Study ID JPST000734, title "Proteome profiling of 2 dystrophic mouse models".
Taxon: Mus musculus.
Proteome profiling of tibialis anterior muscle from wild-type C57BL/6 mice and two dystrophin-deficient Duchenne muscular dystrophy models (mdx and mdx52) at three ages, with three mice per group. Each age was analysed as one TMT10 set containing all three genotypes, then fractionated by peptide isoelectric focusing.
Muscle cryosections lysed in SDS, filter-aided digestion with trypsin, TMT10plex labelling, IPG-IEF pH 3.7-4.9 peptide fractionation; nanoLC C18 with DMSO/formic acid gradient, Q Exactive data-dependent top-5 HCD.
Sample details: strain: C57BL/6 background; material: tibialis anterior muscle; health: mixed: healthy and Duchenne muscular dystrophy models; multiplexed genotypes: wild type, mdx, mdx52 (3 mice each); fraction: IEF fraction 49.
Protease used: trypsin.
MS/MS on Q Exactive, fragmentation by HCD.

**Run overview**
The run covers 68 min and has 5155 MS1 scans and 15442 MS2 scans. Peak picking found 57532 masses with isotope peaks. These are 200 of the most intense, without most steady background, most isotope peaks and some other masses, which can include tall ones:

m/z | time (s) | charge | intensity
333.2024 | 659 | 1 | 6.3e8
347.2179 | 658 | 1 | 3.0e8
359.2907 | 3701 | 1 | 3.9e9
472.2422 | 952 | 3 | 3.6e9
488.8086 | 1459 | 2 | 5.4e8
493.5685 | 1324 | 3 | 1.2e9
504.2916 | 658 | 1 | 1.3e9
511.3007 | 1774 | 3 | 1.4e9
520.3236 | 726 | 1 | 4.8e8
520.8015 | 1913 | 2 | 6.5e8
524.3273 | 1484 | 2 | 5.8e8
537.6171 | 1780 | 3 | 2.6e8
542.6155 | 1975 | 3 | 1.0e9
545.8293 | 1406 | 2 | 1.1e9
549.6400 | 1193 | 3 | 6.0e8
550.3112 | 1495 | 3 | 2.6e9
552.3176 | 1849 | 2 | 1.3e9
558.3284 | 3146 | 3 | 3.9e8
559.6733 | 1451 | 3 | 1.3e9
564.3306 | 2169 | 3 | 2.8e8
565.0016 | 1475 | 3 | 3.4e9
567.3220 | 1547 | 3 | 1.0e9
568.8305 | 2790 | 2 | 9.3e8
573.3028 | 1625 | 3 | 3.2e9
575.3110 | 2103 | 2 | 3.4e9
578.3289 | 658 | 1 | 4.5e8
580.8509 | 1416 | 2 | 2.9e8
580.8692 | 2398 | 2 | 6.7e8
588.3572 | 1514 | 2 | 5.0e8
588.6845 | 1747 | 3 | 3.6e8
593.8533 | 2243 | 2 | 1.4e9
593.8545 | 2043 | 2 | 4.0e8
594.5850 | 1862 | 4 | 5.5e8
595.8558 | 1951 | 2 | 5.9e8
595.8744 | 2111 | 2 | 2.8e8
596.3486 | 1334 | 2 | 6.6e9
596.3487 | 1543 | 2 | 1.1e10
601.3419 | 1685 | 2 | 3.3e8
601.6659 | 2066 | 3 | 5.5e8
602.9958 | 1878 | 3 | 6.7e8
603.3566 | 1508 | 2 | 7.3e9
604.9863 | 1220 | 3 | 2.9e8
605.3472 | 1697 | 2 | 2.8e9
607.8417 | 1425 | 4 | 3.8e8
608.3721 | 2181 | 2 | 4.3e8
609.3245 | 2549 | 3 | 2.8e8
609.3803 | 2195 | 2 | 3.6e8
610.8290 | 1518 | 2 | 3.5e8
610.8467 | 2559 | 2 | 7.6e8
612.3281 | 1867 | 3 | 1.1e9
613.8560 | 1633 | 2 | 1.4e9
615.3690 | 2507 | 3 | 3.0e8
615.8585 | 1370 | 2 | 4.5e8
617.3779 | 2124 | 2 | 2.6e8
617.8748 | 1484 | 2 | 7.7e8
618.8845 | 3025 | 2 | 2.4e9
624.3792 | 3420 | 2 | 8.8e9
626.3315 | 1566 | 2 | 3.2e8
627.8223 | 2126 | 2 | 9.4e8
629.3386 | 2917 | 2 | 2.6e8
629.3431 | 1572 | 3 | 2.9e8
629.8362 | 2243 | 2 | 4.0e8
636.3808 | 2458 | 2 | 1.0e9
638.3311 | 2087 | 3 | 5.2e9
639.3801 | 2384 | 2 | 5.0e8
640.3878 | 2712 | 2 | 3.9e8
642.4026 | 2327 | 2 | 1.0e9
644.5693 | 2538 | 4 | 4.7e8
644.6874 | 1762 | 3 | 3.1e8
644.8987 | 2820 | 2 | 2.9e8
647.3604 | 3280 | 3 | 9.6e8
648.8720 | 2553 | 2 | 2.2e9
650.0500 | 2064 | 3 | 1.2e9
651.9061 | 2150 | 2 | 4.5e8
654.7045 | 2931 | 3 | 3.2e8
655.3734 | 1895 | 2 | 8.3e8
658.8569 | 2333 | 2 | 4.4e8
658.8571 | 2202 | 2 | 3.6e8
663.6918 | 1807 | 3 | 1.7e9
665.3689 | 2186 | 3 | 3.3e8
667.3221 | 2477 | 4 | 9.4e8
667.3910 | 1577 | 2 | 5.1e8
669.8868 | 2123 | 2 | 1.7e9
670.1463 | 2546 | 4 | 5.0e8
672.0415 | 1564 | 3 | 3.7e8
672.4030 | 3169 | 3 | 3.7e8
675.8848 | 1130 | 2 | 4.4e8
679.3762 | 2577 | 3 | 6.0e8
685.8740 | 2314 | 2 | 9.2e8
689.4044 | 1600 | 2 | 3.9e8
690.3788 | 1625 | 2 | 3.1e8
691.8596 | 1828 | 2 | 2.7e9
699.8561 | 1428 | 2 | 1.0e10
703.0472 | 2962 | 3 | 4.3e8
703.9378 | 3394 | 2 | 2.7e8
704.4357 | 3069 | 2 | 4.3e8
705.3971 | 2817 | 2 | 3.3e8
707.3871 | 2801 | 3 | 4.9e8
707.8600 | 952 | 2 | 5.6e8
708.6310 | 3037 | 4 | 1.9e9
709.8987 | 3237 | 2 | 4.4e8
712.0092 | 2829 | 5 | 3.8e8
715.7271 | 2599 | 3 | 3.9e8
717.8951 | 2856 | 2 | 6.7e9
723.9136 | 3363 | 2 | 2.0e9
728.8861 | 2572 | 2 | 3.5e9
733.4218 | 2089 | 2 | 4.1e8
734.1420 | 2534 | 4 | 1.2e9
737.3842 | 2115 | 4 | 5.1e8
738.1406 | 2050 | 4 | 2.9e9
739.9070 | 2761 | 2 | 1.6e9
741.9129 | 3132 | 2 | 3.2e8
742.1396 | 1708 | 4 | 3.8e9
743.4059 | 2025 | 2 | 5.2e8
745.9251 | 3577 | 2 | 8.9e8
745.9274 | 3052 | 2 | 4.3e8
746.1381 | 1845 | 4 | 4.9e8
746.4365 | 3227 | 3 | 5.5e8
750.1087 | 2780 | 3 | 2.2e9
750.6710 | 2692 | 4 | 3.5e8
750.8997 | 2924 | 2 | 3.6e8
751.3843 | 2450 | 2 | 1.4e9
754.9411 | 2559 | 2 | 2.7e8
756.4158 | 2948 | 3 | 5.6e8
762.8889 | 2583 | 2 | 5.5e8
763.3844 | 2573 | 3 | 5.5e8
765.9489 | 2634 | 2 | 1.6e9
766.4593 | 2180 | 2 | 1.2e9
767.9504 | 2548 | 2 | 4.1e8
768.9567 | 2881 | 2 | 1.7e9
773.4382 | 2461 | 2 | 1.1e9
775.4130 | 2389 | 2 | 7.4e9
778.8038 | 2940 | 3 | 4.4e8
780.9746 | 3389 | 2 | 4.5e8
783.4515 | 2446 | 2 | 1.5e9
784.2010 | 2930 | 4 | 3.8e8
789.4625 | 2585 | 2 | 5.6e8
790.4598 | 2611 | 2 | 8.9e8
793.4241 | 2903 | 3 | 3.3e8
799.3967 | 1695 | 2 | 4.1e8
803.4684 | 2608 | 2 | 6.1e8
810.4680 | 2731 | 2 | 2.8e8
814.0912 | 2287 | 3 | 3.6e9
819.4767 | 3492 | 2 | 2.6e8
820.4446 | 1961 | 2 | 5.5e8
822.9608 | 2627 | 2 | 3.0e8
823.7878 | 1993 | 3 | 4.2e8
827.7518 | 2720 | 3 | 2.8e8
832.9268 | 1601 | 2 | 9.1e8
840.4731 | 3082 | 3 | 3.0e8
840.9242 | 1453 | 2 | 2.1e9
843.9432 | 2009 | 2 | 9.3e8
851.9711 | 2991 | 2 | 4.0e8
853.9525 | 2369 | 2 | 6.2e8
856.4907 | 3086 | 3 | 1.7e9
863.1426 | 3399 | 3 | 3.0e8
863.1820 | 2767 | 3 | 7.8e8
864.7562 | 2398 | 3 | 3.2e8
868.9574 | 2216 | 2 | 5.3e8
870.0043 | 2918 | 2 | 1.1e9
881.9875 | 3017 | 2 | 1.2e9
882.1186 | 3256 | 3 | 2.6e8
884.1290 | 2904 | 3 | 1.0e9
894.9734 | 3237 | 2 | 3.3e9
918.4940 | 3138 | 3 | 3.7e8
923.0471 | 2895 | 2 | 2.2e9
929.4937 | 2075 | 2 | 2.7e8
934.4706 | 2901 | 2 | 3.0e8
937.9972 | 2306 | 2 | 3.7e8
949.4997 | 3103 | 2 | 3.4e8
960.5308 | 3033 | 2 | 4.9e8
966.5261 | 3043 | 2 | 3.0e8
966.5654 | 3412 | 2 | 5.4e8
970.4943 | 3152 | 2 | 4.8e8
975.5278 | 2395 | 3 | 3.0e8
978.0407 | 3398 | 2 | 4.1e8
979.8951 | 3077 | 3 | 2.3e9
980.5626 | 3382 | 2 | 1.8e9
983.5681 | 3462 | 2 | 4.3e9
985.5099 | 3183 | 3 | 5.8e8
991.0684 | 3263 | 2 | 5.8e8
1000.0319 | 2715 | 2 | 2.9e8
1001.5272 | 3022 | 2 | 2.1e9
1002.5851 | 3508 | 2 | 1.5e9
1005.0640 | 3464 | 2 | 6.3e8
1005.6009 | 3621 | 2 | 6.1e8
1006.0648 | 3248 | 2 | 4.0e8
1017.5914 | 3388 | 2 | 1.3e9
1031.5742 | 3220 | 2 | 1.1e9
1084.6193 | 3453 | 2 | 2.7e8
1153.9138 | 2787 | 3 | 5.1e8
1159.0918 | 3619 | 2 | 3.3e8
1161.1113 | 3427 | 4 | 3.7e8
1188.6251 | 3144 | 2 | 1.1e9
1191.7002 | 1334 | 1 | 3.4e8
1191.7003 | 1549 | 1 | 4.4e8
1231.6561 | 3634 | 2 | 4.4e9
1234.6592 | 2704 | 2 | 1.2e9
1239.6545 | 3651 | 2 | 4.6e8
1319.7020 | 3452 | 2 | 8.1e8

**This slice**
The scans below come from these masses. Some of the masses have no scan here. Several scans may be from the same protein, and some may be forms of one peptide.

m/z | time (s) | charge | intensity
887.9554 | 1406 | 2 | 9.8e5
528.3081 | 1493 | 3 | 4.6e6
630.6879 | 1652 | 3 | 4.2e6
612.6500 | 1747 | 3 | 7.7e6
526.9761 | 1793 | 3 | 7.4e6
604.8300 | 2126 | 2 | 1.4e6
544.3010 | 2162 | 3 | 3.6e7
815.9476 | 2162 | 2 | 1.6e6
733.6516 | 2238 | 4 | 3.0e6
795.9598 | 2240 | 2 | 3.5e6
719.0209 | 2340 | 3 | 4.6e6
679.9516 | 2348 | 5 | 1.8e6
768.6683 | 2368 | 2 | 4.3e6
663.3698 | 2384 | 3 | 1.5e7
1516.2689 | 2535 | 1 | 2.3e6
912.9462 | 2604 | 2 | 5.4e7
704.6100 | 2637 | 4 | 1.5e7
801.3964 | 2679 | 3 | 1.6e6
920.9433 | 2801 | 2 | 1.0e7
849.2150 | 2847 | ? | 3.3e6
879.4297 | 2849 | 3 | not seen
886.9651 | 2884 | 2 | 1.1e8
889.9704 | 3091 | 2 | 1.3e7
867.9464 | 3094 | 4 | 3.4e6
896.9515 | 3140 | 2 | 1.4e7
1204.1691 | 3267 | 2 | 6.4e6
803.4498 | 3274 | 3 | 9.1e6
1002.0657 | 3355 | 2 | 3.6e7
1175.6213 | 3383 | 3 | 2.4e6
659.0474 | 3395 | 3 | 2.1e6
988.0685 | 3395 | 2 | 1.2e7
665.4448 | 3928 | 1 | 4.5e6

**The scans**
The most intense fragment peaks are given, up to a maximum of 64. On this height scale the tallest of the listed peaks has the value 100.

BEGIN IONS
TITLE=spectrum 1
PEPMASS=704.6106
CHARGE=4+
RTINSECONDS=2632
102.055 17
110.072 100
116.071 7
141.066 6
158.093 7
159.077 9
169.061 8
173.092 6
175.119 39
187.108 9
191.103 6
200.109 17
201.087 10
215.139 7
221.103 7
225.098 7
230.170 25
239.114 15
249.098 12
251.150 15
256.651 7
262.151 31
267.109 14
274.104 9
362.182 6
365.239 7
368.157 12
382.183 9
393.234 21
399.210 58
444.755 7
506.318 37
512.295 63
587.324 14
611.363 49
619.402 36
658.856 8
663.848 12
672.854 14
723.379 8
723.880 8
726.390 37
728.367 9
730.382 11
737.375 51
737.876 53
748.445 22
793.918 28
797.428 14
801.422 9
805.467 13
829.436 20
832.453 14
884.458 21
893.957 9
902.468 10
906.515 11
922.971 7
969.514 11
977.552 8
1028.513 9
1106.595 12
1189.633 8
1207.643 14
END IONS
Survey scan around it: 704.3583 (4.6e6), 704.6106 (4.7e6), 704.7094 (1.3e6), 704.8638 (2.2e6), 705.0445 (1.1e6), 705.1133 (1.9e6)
Ranking:
- (tmt)-YLLEGTAETHELAEGSSADVLHSR via the M+1 peak (very high)
Peaks accounted for:
102.055,Imm-E
110.072,Imm-H
141.066,int(GT-H2O)
158.093,y1-NH3
159.077,int(GT)
173.092,int(TA)
175.119,y1
191.103,y3-H2O²⁺
200.109,y3²⁺
201.087,int(AE)
221.103,int(TH-H2O)
225.098,int(HS)
230.170,whole tag
239.114,int(TH)
249.098,int(HE-H2O)
251.150,int(LH)
256.651,y4²⁺
262.151,y2
267.109,int(HE)
274.104,int(EGS)
365.239,a1
368.157,int(ETH)
382.183,y3-NH3
393.234,b1
399.210,y3
506.318,b2
512.295,y4
611.363,y5
619.402,b3
663.848,b10-H2O²⁺
672.854,b10²⁺
726.390,y6
728.367,b11-H2O²⁺
737.375,b11²⁺
737.876,b11²⁺+i
748.445,b4
793.918,b12²⁺
797.428,y7
805.467,b5
829.436,b13²⁺
884.458,y8
893.957,b14²⁺
906.515,b6
977.552,b7
1028.513,y10
1106.595,b8
1189.633,b9-H2O
1207.643,b9

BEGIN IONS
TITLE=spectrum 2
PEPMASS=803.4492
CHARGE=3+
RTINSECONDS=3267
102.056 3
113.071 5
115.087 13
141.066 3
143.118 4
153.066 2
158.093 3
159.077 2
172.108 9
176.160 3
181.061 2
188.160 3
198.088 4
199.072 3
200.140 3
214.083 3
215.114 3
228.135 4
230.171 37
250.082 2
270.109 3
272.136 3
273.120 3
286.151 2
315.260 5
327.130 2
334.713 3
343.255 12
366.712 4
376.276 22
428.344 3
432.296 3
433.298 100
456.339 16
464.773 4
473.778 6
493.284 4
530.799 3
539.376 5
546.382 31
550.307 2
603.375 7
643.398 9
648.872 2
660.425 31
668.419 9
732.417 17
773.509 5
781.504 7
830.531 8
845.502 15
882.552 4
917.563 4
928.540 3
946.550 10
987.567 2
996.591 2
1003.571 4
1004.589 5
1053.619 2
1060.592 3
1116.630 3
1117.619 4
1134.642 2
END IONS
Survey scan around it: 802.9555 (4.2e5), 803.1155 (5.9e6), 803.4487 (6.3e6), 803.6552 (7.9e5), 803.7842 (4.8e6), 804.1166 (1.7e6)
Ranking:
- (tmt)-LIM(ox)ELTGGGRESSGLNLGK(tmt) via the M+2 peak (high)
Peaks accounted for:
102.056,Imm-E
141.066,int(TG-H2O)
159.077,int(TG)
200.140,int(LN-CO)
228.135,int(LN)
230.171,whole tag
273.120,int(TGGG)
286.151,int(RE)
315.260,a1
343.255,b1
376.276,y1
428.344,a2
433.298,y2
456.339,b2
539.376,b3-CH4SO
546.382,y3
603.375,b3
643.398,y4-NH3
660.425,y4
668.419,b4-CH4SO
732.417,b4
773.509,y5
781.504,b5-CH4SO
830.531,y6
845.502,b5
882.552,b6-CH4SO
917.563,y7
928.540,b6-H2O
946.550,b6
987.567,y8-NH3
996.591,b8-CH4SO
1003.571,b7
1004.589,y8
1053.619,b9-CH4SO
1060.592,b8
1117.619,b9

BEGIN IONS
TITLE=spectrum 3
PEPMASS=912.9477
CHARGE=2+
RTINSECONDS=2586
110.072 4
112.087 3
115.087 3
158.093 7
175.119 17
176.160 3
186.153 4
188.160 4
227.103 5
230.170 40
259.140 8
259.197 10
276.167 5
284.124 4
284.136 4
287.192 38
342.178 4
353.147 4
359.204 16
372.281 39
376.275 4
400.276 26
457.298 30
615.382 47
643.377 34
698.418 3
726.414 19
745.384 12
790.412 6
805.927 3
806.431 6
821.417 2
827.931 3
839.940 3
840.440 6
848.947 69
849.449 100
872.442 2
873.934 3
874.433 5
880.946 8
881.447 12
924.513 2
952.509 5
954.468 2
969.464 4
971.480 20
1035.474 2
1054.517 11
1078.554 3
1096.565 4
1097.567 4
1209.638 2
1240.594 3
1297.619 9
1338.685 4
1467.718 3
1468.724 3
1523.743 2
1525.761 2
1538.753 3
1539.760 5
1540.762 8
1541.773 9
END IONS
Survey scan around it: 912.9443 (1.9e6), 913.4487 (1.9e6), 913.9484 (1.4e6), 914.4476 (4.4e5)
Ranking:
- (tmt)-GIGWM(ox)PEGSIEM(ox)TR (very high)
Peaks accounted for:
112.087,Imm-R-NH3
158.093,y1-NH3
175.119,y1
230.170,whole tag
259.140,y2-NH3
259.197,a1
276.167,y2
284.124,int(PEG)
287.192,b1
359.204,y3-CH4SO
372.281,a2
400.276,b2
457.298,b3
615.382,a4
643.377,b4
726.414,b5-CH4SO
745.384,y7-CH4SO
790.412,b5
874.433,y8-CH4SO
880.946,prec-CH4SO²⁺
881.447,prec-CH4SO²⁺+i
952.509,b7-CH4SO
971.480,y9-CH4SO
1035.474,y9
1096.565,b9-CH4SO
1097.567,b9-CH4SO+i
1338.685,b11-CH4SO

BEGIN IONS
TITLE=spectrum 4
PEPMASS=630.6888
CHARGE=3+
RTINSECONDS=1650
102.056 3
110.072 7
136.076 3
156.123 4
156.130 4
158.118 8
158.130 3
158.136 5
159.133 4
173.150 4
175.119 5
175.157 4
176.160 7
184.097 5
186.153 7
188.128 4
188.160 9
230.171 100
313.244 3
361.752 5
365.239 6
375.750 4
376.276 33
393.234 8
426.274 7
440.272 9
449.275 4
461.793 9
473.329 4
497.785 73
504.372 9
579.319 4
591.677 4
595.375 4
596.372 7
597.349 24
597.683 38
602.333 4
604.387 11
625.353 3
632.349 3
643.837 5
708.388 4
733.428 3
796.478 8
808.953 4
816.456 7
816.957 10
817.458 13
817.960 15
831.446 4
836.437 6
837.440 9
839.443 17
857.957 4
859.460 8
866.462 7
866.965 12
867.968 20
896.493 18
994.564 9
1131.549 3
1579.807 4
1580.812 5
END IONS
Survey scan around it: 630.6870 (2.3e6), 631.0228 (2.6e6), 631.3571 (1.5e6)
Ranking:
- (tmt)-YK(tmt)EDYEK(succ)K(tmt) (high)
Peaks accounted for:
102.056,Imm-E
136.076,Imm-Y
230.171,whole tag
365.239,a1
375.750,b2²⁺
376.276,y1
393.234,b1
440.272,b3²⁺
497.785,b4²⁺
579.319,b5²⁺
602.333,int(K(tmt)ED)
604.387,y2
643.837,b6²⁺
733.428,y3
896.493,y4
994.564,b4

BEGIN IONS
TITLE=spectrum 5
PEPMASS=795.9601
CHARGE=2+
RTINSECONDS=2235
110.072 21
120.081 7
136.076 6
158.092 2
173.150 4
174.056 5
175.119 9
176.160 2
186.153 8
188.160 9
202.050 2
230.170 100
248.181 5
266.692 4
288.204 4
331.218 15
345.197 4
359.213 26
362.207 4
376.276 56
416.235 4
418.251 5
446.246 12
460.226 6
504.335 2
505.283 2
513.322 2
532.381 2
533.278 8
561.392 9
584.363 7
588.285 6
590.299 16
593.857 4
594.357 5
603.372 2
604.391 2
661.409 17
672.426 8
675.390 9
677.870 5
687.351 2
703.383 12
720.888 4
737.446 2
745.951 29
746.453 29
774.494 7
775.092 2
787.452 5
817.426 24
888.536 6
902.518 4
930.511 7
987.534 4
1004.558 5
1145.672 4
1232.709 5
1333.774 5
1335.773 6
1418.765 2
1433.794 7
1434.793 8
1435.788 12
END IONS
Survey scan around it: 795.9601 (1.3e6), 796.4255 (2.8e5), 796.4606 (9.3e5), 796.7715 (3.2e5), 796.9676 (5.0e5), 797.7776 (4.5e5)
Ranking:
- (tmt)-ESSGLNLGK(succ)K(tmt) (high)
Peaks accounted for:
230.170,whole tag
331.218,a1
359.213,b1
376.276,y1
418.251,a2
446.246,b2
505.283,a3
533.278,b3
590.299,b4
604.391,y2
661.409,y3
675.390,a5
703.383,b5
774.494,y4
787.452,prec-NH3²⁺
817.426,b6
888.536,y5
902.518,a7
930.511,b7
987.534,b8
1145.672,y8
1232.709,y9

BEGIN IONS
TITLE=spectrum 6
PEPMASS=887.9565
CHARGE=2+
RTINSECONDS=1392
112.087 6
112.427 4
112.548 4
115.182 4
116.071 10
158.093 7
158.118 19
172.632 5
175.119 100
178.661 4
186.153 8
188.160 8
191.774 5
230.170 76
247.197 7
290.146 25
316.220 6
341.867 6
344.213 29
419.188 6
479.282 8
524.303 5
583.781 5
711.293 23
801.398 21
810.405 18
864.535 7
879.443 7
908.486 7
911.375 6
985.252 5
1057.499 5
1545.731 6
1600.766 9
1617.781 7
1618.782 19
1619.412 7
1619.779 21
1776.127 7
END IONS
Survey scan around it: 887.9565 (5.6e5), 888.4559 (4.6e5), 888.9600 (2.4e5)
Ranking:
- (tmt)-NYK(tmt)AEYEEDR (very high)
Peaks accounted for:
112.087,Imm-R-NH3
158.093,y1-NH3
175.119,y1
230.170,whole tag
290.146,y2
316.220,a1
344.213,b1
419.188,y3
479.282,a2
524.303,b5-NH3²⁺
711.293,y5
864.535,b3
879.443,prec-NH3²⁺
911.375,y7

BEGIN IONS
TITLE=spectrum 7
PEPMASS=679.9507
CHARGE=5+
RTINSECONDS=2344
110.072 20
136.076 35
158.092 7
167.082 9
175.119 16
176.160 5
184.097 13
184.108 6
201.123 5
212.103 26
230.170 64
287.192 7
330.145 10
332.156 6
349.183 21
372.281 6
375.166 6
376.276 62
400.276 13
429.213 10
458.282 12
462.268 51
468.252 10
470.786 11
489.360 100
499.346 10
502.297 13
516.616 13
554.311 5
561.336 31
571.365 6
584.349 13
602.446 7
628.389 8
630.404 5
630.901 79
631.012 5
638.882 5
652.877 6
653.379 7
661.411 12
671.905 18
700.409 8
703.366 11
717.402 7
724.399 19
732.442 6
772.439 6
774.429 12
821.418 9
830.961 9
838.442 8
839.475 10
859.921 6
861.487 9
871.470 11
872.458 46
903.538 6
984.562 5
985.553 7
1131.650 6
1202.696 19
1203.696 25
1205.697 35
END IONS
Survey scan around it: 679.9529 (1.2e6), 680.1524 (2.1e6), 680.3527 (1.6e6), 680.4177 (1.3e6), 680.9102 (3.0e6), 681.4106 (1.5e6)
Ranking:
- (tmt)-HK(tmt)TDLNHENLK(succ)GGDDLDPNYVLSSR (moderate)
Peaks accounted for:
110.072,Imm-H
136.076,Imm-Y
158.092,y1-NH3
175.119,y1
230.170,whole tag
332.156,y3-NH3
349.183,y3
375.166,int(PNY)
462.268,y4
468.252,y8²⁺
470.786,b4²⁺
516.616,b9³⁺
554.311,b10³⁺
561.336,y5
584.349,b6²⁺
652.877,b7²⁺
653.379,b7²⁺+i
717.402,b8²⁺
724.399,y6
821.418,y7-NH3
830.961,b10²⁺
838.442,y7

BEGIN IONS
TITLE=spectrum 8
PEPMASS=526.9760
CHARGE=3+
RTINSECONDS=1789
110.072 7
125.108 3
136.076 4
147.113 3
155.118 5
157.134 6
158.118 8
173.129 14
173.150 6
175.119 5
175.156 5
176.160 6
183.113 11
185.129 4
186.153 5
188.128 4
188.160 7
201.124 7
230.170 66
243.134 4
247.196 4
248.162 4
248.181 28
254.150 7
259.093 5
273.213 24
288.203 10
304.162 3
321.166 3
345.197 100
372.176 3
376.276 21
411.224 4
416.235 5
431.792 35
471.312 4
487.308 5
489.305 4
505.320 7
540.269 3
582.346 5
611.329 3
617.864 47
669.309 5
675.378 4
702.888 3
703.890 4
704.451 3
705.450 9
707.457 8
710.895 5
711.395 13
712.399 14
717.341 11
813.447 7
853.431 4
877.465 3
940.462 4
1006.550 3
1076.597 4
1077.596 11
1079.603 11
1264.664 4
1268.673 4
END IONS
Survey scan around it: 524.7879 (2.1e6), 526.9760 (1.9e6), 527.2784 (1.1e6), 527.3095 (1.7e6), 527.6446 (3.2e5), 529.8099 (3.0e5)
Ranking:
- (tmt)-DAWDK(tmt)EK(tmt) (very high)
Peaks accounted for:
230.170,whole tag
345.197,b1
376.276,y1
416.235,b2
431.792,y3²⁺
487.308,y2-H2O
489.305,y4²⁺
505.320,y2
582.346,y5²⁺
617.864,y6²⁺
717.341,b4

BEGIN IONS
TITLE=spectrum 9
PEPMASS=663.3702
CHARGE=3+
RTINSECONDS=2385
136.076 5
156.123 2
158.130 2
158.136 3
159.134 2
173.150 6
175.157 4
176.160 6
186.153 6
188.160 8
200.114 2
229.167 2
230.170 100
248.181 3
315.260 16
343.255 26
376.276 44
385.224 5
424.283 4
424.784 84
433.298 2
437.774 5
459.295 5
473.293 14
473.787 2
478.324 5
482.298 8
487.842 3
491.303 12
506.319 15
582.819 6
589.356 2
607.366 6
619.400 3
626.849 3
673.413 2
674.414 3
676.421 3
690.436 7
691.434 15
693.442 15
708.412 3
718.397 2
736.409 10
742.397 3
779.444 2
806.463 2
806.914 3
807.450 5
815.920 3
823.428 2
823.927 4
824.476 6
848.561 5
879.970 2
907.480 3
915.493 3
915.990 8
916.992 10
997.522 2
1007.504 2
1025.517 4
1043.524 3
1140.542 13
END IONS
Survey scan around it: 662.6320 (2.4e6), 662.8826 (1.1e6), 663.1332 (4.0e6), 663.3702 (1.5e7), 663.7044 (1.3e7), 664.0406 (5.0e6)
Ranking:
- (tmt)-LYTEAW(diox)DK(tmt)DK(tmt) (high)
Peaks accounted for:
136.076,Imm-Y
230.170,whole tag
315.260,a1
343.255,b1
376.276,y1
424.784,y3²⁺
473.293,y2-H2O
473.787,y4-NH3²⁺
478.324,a2
482.298,y4²⁺
491.303,y2
506.319,b2
582.819,y5-NH3²⁺
589.356,b3-H2O
607.366,b3
626.849,y6²⁺
708.412,a4
718.397,b4-H2O
736.409,b4
806.914,b9²⁺
807.450,b5
823.428,y9²⁺
823.927,y9²⁺+i
848.561,y3
997.522,a6
1007.504,b6-H2O
1025.517,b6
1140.542,b7

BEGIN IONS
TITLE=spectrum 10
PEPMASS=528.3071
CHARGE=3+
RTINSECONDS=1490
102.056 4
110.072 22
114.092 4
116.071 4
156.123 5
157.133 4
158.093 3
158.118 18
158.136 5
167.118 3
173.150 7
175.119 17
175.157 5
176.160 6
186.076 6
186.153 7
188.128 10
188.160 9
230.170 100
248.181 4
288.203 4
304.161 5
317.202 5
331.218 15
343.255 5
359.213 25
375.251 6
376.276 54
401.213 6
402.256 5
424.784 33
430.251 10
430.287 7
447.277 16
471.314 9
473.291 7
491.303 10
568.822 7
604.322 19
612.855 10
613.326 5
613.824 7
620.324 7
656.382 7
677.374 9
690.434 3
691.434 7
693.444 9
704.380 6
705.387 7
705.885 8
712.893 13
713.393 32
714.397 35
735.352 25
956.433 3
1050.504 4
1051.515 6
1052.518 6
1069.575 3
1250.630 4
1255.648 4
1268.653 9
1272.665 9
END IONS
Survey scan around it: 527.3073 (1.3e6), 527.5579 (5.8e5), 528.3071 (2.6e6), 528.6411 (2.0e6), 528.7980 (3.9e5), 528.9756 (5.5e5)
Compared with scan 9, the neutral mass is about 405.19 Da lighter. Recurring here: that scan's y1, y2 and y3²⁺. Moved by the same mass, divided by the ion's charge: scan 9's b6 to 620.324 (b3 here), b7 to 735.352 (b4 here), b9²⁺ to 604.322 (b6²⁺ here).
Ranking:
- (tmt)-EAW(kyn)DK(tmt)DK(tmt) (high)
Peaks accounted for:
102.056,Imm-E
230.170,whole tag
331.218,a1
359.213,b1
376.276,y1
402.256,a2
424.784,y3²⁺
430.251,b2
473.291,y2-H2O
491.303,y2
568.822,y5-NH3²⁺
604.322,b6²⁺
612.855,y6²⁺
620.324,b3
735.352,b4

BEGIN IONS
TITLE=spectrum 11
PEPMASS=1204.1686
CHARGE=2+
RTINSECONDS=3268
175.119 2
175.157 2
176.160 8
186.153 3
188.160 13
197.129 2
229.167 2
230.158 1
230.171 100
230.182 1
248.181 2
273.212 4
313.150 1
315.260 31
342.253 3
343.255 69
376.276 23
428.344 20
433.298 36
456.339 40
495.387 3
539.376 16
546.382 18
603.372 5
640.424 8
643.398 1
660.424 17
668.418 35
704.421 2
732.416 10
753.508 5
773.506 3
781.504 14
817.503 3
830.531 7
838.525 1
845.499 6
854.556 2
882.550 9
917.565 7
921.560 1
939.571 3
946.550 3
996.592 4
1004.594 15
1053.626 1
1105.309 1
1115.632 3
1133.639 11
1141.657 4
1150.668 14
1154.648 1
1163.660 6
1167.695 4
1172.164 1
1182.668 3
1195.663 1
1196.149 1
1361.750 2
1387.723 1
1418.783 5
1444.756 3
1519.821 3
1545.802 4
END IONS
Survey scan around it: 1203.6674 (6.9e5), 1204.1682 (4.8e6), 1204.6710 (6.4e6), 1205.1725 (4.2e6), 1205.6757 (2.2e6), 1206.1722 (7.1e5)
Ranking:
- (tmt)-LIM(ox)ELTGGGRESSGLNLGK(tmt) via the M+1 peak (high)
Peaks accounted for:
230.171,whole tag
315.260,a1
343.255,b1
376.276,y1
428.344,a2
433.298,y2
456.339,b2
539.376,b3-CH4SO
546.382,y3
603.372,b3
643.398,y4-NH3
660.424,y4
668.418,b4-CH4SO
704.421,a4
732.416,b4
773.506,y5
781.504,b5-CH4SO
817.503,a5
830.531,y6
845.499,b5
882.550,b6-CH4SO
917.565,y7
939.571,b7-CH4SO
946.550,b6
996.592,b8-CH4SO
1004.594,y8
1115.632,y9-H2O
1133.639,y9

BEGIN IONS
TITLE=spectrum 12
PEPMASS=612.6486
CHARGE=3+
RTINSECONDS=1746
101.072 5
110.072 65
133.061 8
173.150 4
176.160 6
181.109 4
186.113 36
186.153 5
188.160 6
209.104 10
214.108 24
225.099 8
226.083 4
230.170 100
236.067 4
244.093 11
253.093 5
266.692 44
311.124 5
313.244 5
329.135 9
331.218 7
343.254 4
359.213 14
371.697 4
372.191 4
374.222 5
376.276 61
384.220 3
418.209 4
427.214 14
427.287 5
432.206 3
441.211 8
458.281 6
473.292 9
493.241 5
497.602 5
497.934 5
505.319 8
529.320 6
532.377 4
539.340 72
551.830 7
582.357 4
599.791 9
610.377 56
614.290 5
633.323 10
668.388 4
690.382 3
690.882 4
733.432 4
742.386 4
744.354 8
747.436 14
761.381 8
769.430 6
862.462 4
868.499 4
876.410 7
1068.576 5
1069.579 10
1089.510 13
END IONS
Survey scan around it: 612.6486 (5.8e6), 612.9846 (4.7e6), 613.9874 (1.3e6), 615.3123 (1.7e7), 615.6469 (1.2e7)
Ranking:
- (tmt)-LDQC(cam)K(succ)DHAYK(tmt) (high)
Peaks accounted for:
101.072,Imm-Q
110.072,Imm-H
230.170,whole tag
343.254,b1
374.222,y4²⁺
376.276,y1
458.281,b2
539.340,y2
610.377,y3
747.436,y4
862.462,y5
1089.510,b6

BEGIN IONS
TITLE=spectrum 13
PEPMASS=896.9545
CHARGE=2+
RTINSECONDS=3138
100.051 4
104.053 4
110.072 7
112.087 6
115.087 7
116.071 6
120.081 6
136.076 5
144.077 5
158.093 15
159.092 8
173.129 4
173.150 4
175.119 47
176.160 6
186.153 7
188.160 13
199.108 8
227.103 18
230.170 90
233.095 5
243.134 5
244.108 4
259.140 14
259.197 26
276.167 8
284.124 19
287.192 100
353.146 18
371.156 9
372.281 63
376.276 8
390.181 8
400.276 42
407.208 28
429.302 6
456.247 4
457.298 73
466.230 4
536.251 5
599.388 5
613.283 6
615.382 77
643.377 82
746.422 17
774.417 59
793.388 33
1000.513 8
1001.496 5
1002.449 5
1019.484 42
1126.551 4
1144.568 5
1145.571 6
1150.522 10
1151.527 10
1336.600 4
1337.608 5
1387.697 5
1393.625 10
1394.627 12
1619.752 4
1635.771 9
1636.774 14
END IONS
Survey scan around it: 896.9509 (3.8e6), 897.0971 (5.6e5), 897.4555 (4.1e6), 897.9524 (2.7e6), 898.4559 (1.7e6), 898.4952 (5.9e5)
Relative to scan 3, the neutral mass is about 31.99 Da lighter. Recurring here: scan 3's b1, b2, b3, b4, y1 and y2.
Ranking:
- (tmt)-GIGWMPEGSIEMTR (very high)
Peaks accounted for:
104.053,Imm-M
112.087,Imm-R-NH3
158.093,y1-NH3
159.092,Imm-W
175.119,y1
199.108,int(PE-CO)
227.103,int(PE)
230.170,whole tag
233.095,int(MT)
243.134,int(IE)
244.108,int(GW)
259.140,y2-NH3
259.197,a1
276.167,y2
284.124,int(PEG)
287.192,b1
371.156,int(PEGS)
372.281,a2
390.181,y3-NH3
400.276,b2
407.208,y3
429.302,a3
457.298,b3
536.251,y4
613.283,int(PEGSIE)
615.382,a4
643.377,b4
746.422,a5
774.417,b5
793.388,y7
1000.513,b7
1002.449,y9-NH3
1019.484,y9
1126.551,b9-H2O
1144.568,b9
1145.571,b9+i
1150.522,y10
1151.527,y10+i
1336.600,y11
1337.608,y11+i
1393.625,y12
1394.627,y12+i

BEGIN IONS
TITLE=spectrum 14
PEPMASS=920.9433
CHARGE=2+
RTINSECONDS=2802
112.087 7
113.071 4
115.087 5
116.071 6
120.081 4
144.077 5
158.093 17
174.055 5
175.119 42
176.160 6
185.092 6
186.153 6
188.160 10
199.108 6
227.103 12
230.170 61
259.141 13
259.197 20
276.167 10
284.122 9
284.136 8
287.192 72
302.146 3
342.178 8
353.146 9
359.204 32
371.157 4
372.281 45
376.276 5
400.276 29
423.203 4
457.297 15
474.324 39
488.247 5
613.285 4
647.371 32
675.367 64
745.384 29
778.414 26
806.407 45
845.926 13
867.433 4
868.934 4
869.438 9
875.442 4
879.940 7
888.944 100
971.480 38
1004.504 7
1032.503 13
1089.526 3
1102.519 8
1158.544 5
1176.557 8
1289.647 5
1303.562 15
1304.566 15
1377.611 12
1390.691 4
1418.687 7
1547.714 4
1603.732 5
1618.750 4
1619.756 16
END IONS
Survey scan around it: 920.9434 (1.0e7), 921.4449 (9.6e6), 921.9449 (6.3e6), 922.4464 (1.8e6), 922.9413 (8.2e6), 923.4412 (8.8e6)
Against scan 3, the neutral mass is about 15.99 Da heavier. Recurring here: that scan's b1, b2, b3, y1 and y2. Shifted by that mass: that scan's b5 to 806.407.
Ranking:
- (tmt)-GIGW(diox)MPEGSIEM(ox)TR (high)
Peaks accounted for:
112.087,Imm-R-NH3
158.093,y1-NH3
175.119,y1
199.108,int(PE-CO)
227.103,int(PE)
230.170,whole tag
259.141,y2-NH3
259.197,a1
276.167,y2
284.122,int(PEG)
287.192,b1
359.204,y3-CH4SO
371.157,int(PEGS)
372.281,a2
400.276,b2
423.203,y3
457.297,b3
488.247,y4-CH4SO
613.285,int(PEGSIE)
647.371,a4
675.367,b4
745.384,y7-CH4SO
778.414,a5
806.407,b5
888.944,prec-CH4SO²⁺
971.480,y9-CH4SO
1004.504,a7
1032.503,b7
1089.526,b8
1102.519,y10-CH4SO
1158.544,b9-H2O
1176.557,b9
1289.647,b10
1377.611,y12-CH4SO
1390.691,a11
1418.687,b11
1547.714,b12-H2O

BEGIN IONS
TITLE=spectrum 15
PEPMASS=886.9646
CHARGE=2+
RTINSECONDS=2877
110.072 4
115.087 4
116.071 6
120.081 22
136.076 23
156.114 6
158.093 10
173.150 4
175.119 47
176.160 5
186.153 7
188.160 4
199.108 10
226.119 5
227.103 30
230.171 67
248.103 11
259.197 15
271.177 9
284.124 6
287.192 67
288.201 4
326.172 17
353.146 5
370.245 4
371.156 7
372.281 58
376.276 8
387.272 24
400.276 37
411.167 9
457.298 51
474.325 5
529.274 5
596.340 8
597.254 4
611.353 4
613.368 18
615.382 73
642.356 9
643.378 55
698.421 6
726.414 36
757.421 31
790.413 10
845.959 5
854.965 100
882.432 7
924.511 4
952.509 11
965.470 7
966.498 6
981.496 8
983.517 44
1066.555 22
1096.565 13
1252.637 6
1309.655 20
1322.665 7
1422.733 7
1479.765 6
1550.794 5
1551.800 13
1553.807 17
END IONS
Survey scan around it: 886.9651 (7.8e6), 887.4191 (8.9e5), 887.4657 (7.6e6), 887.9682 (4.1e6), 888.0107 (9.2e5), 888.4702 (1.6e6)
Ranking:
- (tmt)-GIGWM(ox)PEGSPEVLR (very high)
Peaks accounted for:
158.093,y1-NH3
175.119,y1
199.108,int(PE-CO)
227.103,int(PE)
230.171,whole tag
259.197,a1
271.177,y2-NH3
284.124,int(PEG)
287.192,b1
288.201,y2
326.172,int(PEV)
370.245,y3-NH3
371.156,int(PEGS)
372.281,a2
387.272,y3
400.276,b2
457.298,b3
596.340,y5-NH3
597.254,int(PEGSPE)
613.368,y5
615.382,a4
643.378,b4
726.414,b5-CH4SO
757.421,y7
790.413,b5
854.965,prec-CH4SO²⁺
952.509,b7-CH4SO
966.498,y9-NH3
983.517,y9
1066.555,y10-CH4SO
1096.565,b9-CH4SO
1252.637,y11-CH4SO
1309.655,y12-CH4SO
1322.665,b11-CH4SO
1422.733,y13-CH4SO

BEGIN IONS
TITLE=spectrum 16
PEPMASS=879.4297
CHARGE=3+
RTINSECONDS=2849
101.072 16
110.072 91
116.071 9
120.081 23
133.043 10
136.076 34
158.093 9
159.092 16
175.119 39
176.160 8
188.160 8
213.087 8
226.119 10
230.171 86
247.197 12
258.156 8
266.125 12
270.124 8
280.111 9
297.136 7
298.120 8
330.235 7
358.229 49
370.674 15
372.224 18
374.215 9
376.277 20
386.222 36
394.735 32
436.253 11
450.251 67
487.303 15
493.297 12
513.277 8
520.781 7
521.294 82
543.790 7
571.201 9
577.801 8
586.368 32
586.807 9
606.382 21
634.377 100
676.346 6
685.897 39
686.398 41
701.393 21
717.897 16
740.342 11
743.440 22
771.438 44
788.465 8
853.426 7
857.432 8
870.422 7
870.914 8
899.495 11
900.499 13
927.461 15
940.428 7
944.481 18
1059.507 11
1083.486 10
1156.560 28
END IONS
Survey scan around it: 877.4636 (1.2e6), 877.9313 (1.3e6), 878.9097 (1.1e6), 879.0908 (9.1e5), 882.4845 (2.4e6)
Ranking:
- (tmt)-QYLHQWSC(cam)FPDQN(deam)DVIQAR via the M+1 peak (high)
- (tmt)-QYLHQWSC(cam)FPDQ(deam)NDVIQAR via the M+1 peak (very low)
Peaks accounted for, taking the likeliest candidate:
101.072,Imm-Q
110.072,Imm-H
120.081,Imm-F
133.043,Imm-C(cam)
136.076,Imm-Y
158.093,y1-NH3
159.092,Imm-W
175.119,y1
213.087,int(PD)
230.171,whole tag
266.125,int(HQ)
330.235,a1
358.229,b1
374.215,y3
386.222,b4²⁺
450.251,b5²⁺
487.303,y4
493.297,a2
521.294,b2
571.201,int(PDQN(deam)D)
577.801,b7-H2O²⁺
586.368,y5
586.807,b7²⁺
606.382,a3
634.377,b3
701.393,y6
743.440,a4
771.438,b4
899.495,b5
900.499,b5+i
927.461,y8-NH3
944.481,y8
1059.507,y9
1156.560,y10

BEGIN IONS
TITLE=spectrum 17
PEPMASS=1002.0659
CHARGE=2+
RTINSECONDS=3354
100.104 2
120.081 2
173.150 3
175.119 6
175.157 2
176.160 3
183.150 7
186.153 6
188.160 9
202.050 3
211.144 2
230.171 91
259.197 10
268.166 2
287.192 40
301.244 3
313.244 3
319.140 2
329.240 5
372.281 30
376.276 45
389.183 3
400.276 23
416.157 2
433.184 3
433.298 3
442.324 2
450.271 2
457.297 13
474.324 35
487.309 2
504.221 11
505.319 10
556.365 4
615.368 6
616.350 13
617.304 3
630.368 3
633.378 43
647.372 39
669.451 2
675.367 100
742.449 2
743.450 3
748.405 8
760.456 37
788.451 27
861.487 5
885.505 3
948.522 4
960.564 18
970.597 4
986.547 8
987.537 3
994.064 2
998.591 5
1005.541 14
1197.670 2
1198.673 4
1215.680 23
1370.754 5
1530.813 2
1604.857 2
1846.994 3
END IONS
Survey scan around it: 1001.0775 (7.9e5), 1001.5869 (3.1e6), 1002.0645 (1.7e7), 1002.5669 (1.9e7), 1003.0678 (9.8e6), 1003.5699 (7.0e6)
Ranking:
- (tmt)-GIGW(diox)IPIGSLDQEK(tmt) (high)
Peaks accounted for:
183.150,int(IP-CO)
211.144,int(IP)
230.171,whole tag
259.197,a1
268.166,int(PIG)
287.192,b1
372.281,a2
376.276,y1
389.183,int(IGW(diox))
400.276,b2
457.297,b3
487.309,y2-H2O
505.319,y2
615.368,y3-H2O
616.350,y3-NH3
633.378,y3
647.372,a4
675.367,b4
748.405,y4
760.456,a5
788.451,b5
861.487,y5
885.505,b6
948.522,y6
970.597,a7
987.537,y7-H2O
998.591,b7
1005.541,y7
1197.670,y9-H2O
1215.680,y9
1370.754,b11

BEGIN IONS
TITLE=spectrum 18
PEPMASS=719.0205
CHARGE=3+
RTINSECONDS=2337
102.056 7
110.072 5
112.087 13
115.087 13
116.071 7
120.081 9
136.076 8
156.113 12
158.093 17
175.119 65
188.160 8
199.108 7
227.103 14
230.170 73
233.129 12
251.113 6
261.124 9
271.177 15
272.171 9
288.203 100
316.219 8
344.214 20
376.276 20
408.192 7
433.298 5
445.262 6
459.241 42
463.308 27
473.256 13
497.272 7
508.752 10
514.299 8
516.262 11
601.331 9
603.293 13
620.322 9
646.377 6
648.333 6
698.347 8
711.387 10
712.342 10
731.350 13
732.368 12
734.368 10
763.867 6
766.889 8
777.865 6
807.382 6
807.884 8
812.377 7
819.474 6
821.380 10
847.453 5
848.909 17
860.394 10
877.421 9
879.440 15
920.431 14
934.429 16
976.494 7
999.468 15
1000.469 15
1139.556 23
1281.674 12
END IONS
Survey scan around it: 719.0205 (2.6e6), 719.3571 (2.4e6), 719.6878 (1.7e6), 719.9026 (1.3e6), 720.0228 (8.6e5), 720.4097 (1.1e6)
Ranking:
- (tmt)-NDGSQERPYFMSPELR (very high)
Peaks accounted for:
102.056,Imm-E
112.087,Imm-R-NH3
120.081,Imm-F
136.076,Imm-Y
158.093,y1-NH3
175.119,y1
199.108,int(PE-CO)
227.103,int(PE)
230.170,whole tag
233.129,int(PY-CO)
261.124,int(PY)
271.177,y2-NH3
288.203,y2
316.219,a1
344.214,b1
408.192,int(PYF)
459.241,b2
497.272,y4-NH3
508.752,b7²⁺
514.299,y4
516.262,b3
601.331,y5
603.293,b4
648.333,y10²⁺
712.342,b10²⁺
731.350,b5
732.368,y6
777.865,b11²⁺
812.377,b12-H2O²⁺
821.380,b12²⁺
848.909,y14²⁺
860.394,b6
879.440,y7
934.429,b14²⁺
999.468,b7-NH3
1000.469,b7-NH3+i
1139.556,y9

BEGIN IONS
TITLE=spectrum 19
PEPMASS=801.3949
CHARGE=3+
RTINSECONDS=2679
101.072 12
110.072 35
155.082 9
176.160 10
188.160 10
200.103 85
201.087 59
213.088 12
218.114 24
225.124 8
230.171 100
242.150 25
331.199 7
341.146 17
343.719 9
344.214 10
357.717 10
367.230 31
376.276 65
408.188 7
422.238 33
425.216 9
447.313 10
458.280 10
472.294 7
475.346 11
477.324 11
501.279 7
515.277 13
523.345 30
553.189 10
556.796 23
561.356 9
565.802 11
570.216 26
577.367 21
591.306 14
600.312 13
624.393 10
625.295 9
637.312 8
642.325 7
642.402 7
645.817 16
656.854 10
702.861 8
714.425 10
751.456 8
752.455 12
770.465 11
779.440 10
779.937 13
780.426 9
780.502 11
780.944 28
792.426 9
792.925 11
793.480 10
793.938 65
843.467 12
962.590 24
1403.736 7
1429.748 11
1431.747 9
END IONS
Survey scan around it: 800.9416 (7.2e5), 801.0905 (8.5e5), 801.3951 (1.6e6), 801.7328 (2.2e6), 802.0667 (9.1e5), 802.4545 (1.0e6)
Ranking:
- (tmt)-HPLHEWTC(cam)LPDQNDVIQA (very high)
Peaks accounted for:
101.072,Imm-Q
110.072,Imm-H
200.103,y2-H2O
201.087,y2-NH3
218.114,y2
230.171,whole tag
331.199,y3
341.146,int(PDQ)
357.717,b4²⁺
367.230,b1
422.238,b5²⁺
515.277,b6²⁺
556.796,b7-H2O²⁺
565.802,b7²⁺
570.216,int(PDQND)
577.367,b3
645.817,b8²⁺
714.425,b4
843.467,b5

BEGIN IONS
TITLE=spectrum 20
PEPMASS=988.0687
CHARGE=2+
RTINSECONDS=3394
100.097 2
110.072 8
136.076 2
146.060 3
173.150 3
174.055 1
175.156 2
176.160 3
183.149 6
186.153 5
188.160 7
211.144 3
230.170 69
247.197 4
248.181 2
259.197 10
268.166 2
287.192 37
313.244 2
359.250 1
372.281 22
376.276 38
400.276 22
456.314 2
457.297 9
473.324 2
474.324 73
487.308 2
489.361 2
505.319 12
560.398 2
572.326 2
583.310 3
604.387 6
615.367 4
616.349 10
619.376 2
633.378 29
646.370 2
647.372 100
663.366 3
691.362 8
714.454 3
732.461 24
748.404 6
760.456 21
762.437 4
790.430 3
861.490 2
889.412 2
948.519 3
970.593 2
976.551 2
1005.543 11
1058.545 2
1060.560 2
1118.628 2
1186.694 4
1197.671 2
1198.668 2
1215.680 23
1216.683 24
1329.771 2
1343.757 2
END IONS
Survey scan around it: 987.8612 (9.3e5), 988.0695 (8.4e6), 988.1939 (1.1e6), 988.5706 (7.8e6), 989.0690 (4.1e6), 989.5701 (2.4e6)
Compared with scan 17, this peptide measures about 27.99 Da lighter. Recurring here: scan 17's y1, y2, y3, y4, y5, y6, y7 and y9. Shifted by that mass: scan 17's b4 to 647.372, b5 to 760.456, b7 to 970.593.
Ranking:
- (tmt)-GIGW(kyn)IPIGSLDQEK(tmt) (high)
Peaks accounted for:
183.149,int(IP-CO)
211.144,int(IP)
230.170,whole tag
259.197,a1
268.166,int(PIG)
287.192,b1
359.250,y1-NH3
372.281,a2
376.276,y1
400.276,b2
457.297,b3
487.308,y2-H2O
505.319,y2
583.310,int(PIGSLD)
615.367,y3-H2O
616.349,y3-NH3
619.376,a4
633.378,y3
647.372,b4
732.461,a5
748.404,y4
760.456,b5
861.490,y5
948.519,y6
970.593,b7
1005.543,y7
1118.628,y8
1197.671,y9-H2O
1198.668,y9-H2O+i
1215.680,y9
1216.683,y9+i

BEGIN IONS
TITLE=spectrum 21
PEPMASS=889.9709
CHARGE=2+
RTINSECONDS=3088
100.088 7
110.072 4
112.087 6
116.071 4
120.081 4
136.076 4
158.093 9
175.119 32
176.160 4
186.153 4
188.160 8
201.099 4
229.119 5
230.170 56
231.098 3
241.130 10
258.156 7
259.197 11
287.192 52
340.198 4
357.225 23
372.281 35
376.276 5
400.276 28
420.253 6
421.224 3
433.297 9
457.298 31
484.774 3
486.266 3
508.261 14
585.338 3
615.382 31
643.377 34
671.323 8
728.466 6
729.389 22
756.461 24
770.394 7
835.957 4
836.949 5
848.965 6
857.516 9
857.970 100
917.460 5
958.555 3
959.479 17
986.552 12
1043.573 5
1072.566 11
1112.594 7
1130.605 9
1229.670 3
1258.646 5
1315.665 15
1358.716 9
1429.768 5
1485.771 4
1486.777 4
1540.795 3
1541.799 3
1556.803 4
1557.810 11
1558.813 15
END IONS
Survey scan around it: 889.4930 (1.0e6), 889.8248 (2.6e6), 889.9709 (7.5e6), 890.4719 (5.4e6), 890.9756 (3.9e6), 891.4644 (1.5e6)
Ranking:
- (tmt)-GIGWLTEGSVEVM(ox)R (very high)
Peaks accounted for:
112.087,Imm-R-NH3
158.093,y1-NH3
175.119,y1
230.170,whole tag
258.156,y2-CH4SO
259.197,a1
287.192,b1
357.225,y3-CH4SO
372.281,a2
400.276,b2
421.224,y3
457.298,b3
486.266,y4-CH4SO
585.338,y5-CH4SO
615.382,a4
643.377,b4
728.466,a5
729.389,y7-CH4SO
756.461,b5
857.516,b6
857.970,prec-CH4SO²⁺
958.555,a7
959.479,y9-CH4SO
986.552,b7
1043.573,b8
1072.566,y10-CH4SO
1112.594,b9-H2O
1130.605,b9
1229.670,b10
1258.646,y11-CH4SO
1315.665,y12-CH4SO
1358.716,b11

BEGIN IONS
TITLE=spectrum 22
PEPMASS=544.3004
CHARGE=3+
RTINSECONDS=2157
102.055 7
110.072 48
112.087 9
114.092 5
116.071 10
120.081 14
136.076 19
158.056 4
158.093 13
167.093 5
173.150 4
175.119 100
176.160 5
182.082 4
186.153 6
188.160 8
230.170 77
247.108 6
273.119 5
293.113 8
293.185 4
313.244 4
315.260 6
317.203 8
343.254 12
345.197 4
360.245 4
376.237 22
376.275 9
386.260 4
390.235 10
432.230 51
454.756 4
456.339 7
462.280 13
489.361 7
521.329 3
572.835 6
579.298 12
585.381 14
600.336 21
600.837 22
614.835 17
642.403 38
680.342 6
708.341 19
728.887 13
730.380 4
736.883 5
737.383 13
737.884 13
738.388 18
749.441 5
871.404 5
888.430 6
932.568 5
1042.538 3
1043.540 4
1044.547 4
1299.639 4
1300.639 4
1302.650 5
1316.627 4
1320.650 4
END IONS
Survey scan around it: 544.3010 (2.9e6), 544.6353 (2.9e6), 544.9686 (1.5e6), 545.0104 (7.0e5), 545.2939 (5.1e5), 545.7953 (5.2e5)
Ranking:
- (tmt)-SDFEYK(tmt)LDR (very high)
Peaks accounted for:
102.055,Imm-E
112.087,Imm-R-NH3
120.081,Imm-F
136.076,Imm-Y
158.093,y1-NH3
175.119,y1
230.170,whole tag
273.119,y2-NH3
317.203,b1
432.230,b2
462.280,y5²⁺
579.298,b3
600.336,y7²⁺
600.837,y7²⁺+i
614.835,b6²⁺
680.342,a4
708.341,b4
728.887,b8²⁺
749.441,int(YK(tmt)LD)
871.404,b5

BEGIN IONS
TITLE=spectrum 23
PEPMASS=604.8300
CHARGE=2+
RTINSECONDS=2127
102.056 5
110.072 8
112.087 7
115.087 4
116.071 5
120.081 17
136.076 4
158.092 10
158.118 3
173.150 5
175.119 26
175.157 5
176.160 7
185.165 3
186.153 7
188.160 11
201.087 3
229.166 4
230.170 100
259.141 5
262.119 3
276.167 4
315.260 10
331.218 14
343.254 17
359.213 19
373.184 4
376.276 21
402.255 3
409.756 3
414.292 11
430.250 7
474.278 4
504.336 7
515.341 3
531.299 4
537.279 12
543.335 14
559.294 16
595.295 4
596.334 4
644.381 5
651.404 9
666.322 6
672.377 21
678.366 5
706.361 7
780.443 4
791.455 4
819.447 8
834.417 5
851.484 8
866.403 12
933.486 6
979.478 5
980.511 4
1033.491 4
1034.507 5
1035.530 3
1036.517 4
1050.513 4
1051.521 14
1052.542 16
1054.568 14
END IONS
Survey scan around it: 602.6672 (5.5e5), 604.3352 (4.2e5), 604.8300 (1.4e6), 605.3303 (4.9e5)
Ranking:
- (tmt)-LAEEFNTR (very high)
Peaks accounted for:
102.056,Imm-E
112.087,Imm-R-NH3
120.081,Imm-F
158.092,y1-NH3
175.119,y1
230.170,whole tag
259.141,y2-NH3
276.167,y2
315.260,a1
343.254,b1
373.184,y3-NH3
414.292,b2
515.341,a3
537.279,y4
543.335,b3
644.381,a4
666.322,y5
672.377,b4
791.455,a5
819.447,b5
866.403,y7
933.486,b6

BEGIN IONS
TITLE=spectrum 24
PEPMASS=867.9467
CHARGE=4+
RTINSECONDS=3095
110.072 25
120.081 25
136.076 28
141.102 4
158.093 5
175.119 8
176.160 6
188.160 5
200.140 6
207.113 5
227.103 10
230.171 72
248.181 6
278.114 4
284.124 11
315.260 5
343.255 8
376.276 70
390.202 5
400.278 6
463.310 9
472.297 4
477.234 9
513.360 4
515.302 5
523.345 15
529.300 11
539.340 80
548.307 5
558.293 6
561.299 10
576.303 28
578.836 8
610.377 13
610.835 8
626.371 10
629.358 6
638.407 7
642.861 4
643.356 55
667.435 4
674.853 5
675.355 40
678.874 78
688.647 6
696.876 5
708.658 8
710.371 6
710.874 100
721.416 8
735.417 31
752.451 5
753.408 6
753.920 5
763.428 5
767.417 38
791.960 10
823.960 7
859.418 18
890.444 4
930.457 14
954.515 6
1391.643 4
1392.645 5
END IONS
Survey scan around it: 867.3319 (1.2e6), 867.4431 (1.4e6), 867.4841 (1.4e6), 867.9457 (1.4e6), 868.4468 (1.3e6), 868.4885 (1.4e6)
Ranking:
- (tmt)-C(cam)SVPADAPEFIQHRVN(deam)AYNLSDNVYK(tmt) via the M+2 peak (very low)
- (tmt)-C(cam)SVPADAPEFIQHRVNAYN(deam)LSDNVYK(tmt) via the M+2 peak (very low)
- (tmt)-C(cam)SVPADAPEFIQHRVNAYNLSDNVYK(tmt) via the M+3 peak (very low)
- (tmt)-C(cam)SVPADAPEFIQ(deam)HRVNAYNLSDNVYK(tmt) via the M+2 peak (very low)
Either deamidation, or the instrument picked a heavier isotope.
Peaks accounted for, taking the likeliest candidate:
110.072,Imm-H
120.081,Imm-F
136.076,Imm-Y
230.171,whole tag
284.124,int(PAD)
376.276,y1
390.202,b1
477.234,b2
539.340,y2
548.307,a3
558.293,b3-H2O
576.303,b3
638.407,y3
752.451,y4
859.418,b6
930.457,b7
954.515,y6

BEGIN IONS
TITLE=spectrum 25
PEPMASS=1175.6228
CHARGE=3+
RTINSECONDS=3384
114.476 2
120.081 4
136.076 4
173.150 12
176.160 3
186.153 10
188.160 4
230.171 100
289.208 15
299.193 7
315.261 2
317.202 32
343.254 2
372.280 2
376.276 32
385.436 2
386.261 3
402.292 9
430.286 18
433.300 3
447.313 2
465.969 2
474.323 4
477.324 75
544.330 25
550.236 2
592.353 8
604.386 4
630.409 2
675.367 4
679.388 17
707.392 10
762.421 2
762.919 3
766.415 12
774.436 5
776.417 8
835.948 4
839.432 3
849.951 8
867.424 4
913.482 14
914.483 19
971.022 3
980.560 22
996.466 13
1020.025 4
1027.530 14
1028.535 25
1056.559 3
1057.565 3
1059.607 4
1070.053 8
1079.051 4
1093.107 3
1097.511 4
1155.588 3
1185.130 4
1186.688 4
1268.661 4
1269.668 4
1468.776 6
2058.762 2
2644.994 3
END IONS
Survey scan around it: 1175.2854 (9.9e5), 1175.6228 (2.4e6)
Ranking:
- (tmt)-SINYC(cam)ETPK(tmt)FQ(deam)LDTVLQNFSSDTK(tmt) via the M+1 peak (high)
Peaks accounted for:
120.081,Imm-F
136.076,Imm-Y
230.171,whole tag
289.208,a1
317.202,b1
376.276,y1
402.292,a2
430.286,b2
477.324,y2
544.330,b3
592.353,y3
675.367,y10-H2O²⁺
679.388,y4
707.392,b4
766.415,y5
776.417,b9²⁺
839.432,a5
849.951,b10²⁺
867.424,b5
913.482,y6
914.483,b11²⁺
971.022,b12²⁺
996.466,b6
1020.025,b13-NH3²⁺
1027.530,y7
1028.535,b13²⁺
1070.053,b14-H2O²⁺
1079.051,b14²⁺
1097.511,b7
1155.588,y8
1185.130,b16²⁺
1268.661,y9
1269.668,y9+i
1468.776,y11

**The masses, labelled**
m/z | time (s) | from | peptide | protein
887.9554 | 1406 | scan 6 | (tmt)-NYK(tmt)AEYEEDR | Neb
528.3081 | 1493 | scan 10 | (tmt)-EAW(kyn)DK(tmt)DK(tmt) | Neb
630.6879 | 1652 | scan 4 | (tmt)-YK(tmt)EDYEK(succ)K(tmt) | Neb
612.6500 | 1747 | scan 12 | (tmt)-LDQC(cam)K(succ)DHAYK(tmt) | Neb
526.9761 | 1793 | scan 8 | (tmt)-DAWDK(tmt)EK(tmt) | Neb
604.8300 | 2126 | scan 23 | (tmt)-LAEEFNTR | Nedd4
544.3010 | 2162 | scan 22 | (tmt)-SDFEYK(tmt)LDR | Neb
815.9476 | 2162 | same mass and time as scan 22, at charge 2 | (tmt)-SDFEYK(tmt)LDR | Neb
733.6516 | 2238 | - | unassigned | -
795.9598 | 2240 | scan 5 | (tmt)-ESSGLNLGK(succ)K(tmt) | Myoz1
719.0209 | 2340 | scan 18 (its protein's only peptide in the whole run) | (tmt)-NDGSQERPYFMSPELR | Slc44a2 (rests on one peptide)
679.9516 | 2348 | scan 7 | (tmt)-HK(tmt)TDLNHENLK(succ)GGDDLDPNYVLSSR (uncertain) | Ckm, if the peptide is right
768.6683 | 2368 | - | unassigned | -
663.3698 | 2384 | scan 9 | (tmt)-LYTEAW(diox)DK(tmt)DK(tmt) | Neb
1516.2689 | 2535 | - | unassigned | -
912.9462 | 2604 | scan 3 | (tmt)-GIGWM(ox)PEGSIEM(ox)TR | Neb
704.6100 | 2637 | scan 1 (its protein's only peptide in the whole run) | (tmt)-YLLEGTAETHELAEGSSADVLHSR via the M+1 peak | Vps13c (rests on one peptide)
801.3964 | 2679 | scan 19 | (tmt)-HPLHEWTC(cam)LPDQNDVIQA | Neb
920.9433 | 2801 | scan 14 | (tmt)-GIGW(diox)MPEGSIEM(ox)TR | Neb
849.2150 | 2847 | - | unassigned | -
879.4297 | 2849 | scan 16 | (tmt)-QYLHQWSC(cam)FPDQN(deam)DVIQAR via the M+1 peak | Neb
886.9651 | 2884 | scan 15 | (tmt)-GIGWM(ox)PEGSPEVLR | Neb
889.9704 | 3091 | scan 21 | (tmt)-GIGWLTEGSVEVM(ox)R | Neb
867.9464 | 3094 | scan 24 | (tmt)-C(cam)SVPADAPEFIQHRVN(deam)AYNLSDNVYK(tmt) via the M+2 peak (uncertain) | Neb
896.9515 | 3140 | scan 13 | (tmt)-GIGWMPEGSIEMTR | Neb
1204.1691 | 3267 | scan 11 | (tmt)-LIM(ox)ELTGGGRESSGLNLGK(tmt) via the M+1 peak | Myoz1
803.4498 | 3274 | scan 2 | (tmt)-LIM(ox)ELTGGGRESSGLNLGK(tmt) via the M+2 peak | Myoz1
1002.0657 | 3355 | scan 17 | (tmt)-GIGW(diox)IPIGSLDQEK(tmt) | Neb
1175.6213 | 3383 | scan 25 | (tmt)-SINYC(cam)ETPK(tmt)FQ(deam)LDTVLQNFSSDTK(tmt) via the M+1 peak | Neb
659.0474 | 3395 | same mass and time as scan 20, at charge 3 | (tmt)-GIGW(kyn)IPIGSLDQEK(tmt) | Neb
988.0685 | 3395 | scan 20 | (tmt)-GIGW(kyn)IPIGSLDQEK(tmt) | Neb
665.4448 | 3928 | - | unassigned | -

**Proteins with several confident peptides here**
- Scans 2, 5 and 11: 2 peptides of Myozenin-1 (Myoz1, Q9JK37). These scans cover residues 18-37 of its 296 residues.
- Scans 3, 4, 6, 8, 9, 10, 12, 13, 14, 15, 16, 17, 19, 20, 21, 22, 24 and 25: 15 peptides of Nebulin (Neb, A0A571BF58). These scans cover residues 272-279, 393-416, 452-461, 480-489, 779-804, 1197-1210, 2477-2483, 2960-2969, 3593-3610, 4117-4130, 4360-4373, 4421-4427, 4565-4583, 4603-4616 and 6337-6345 of its 7523 residues.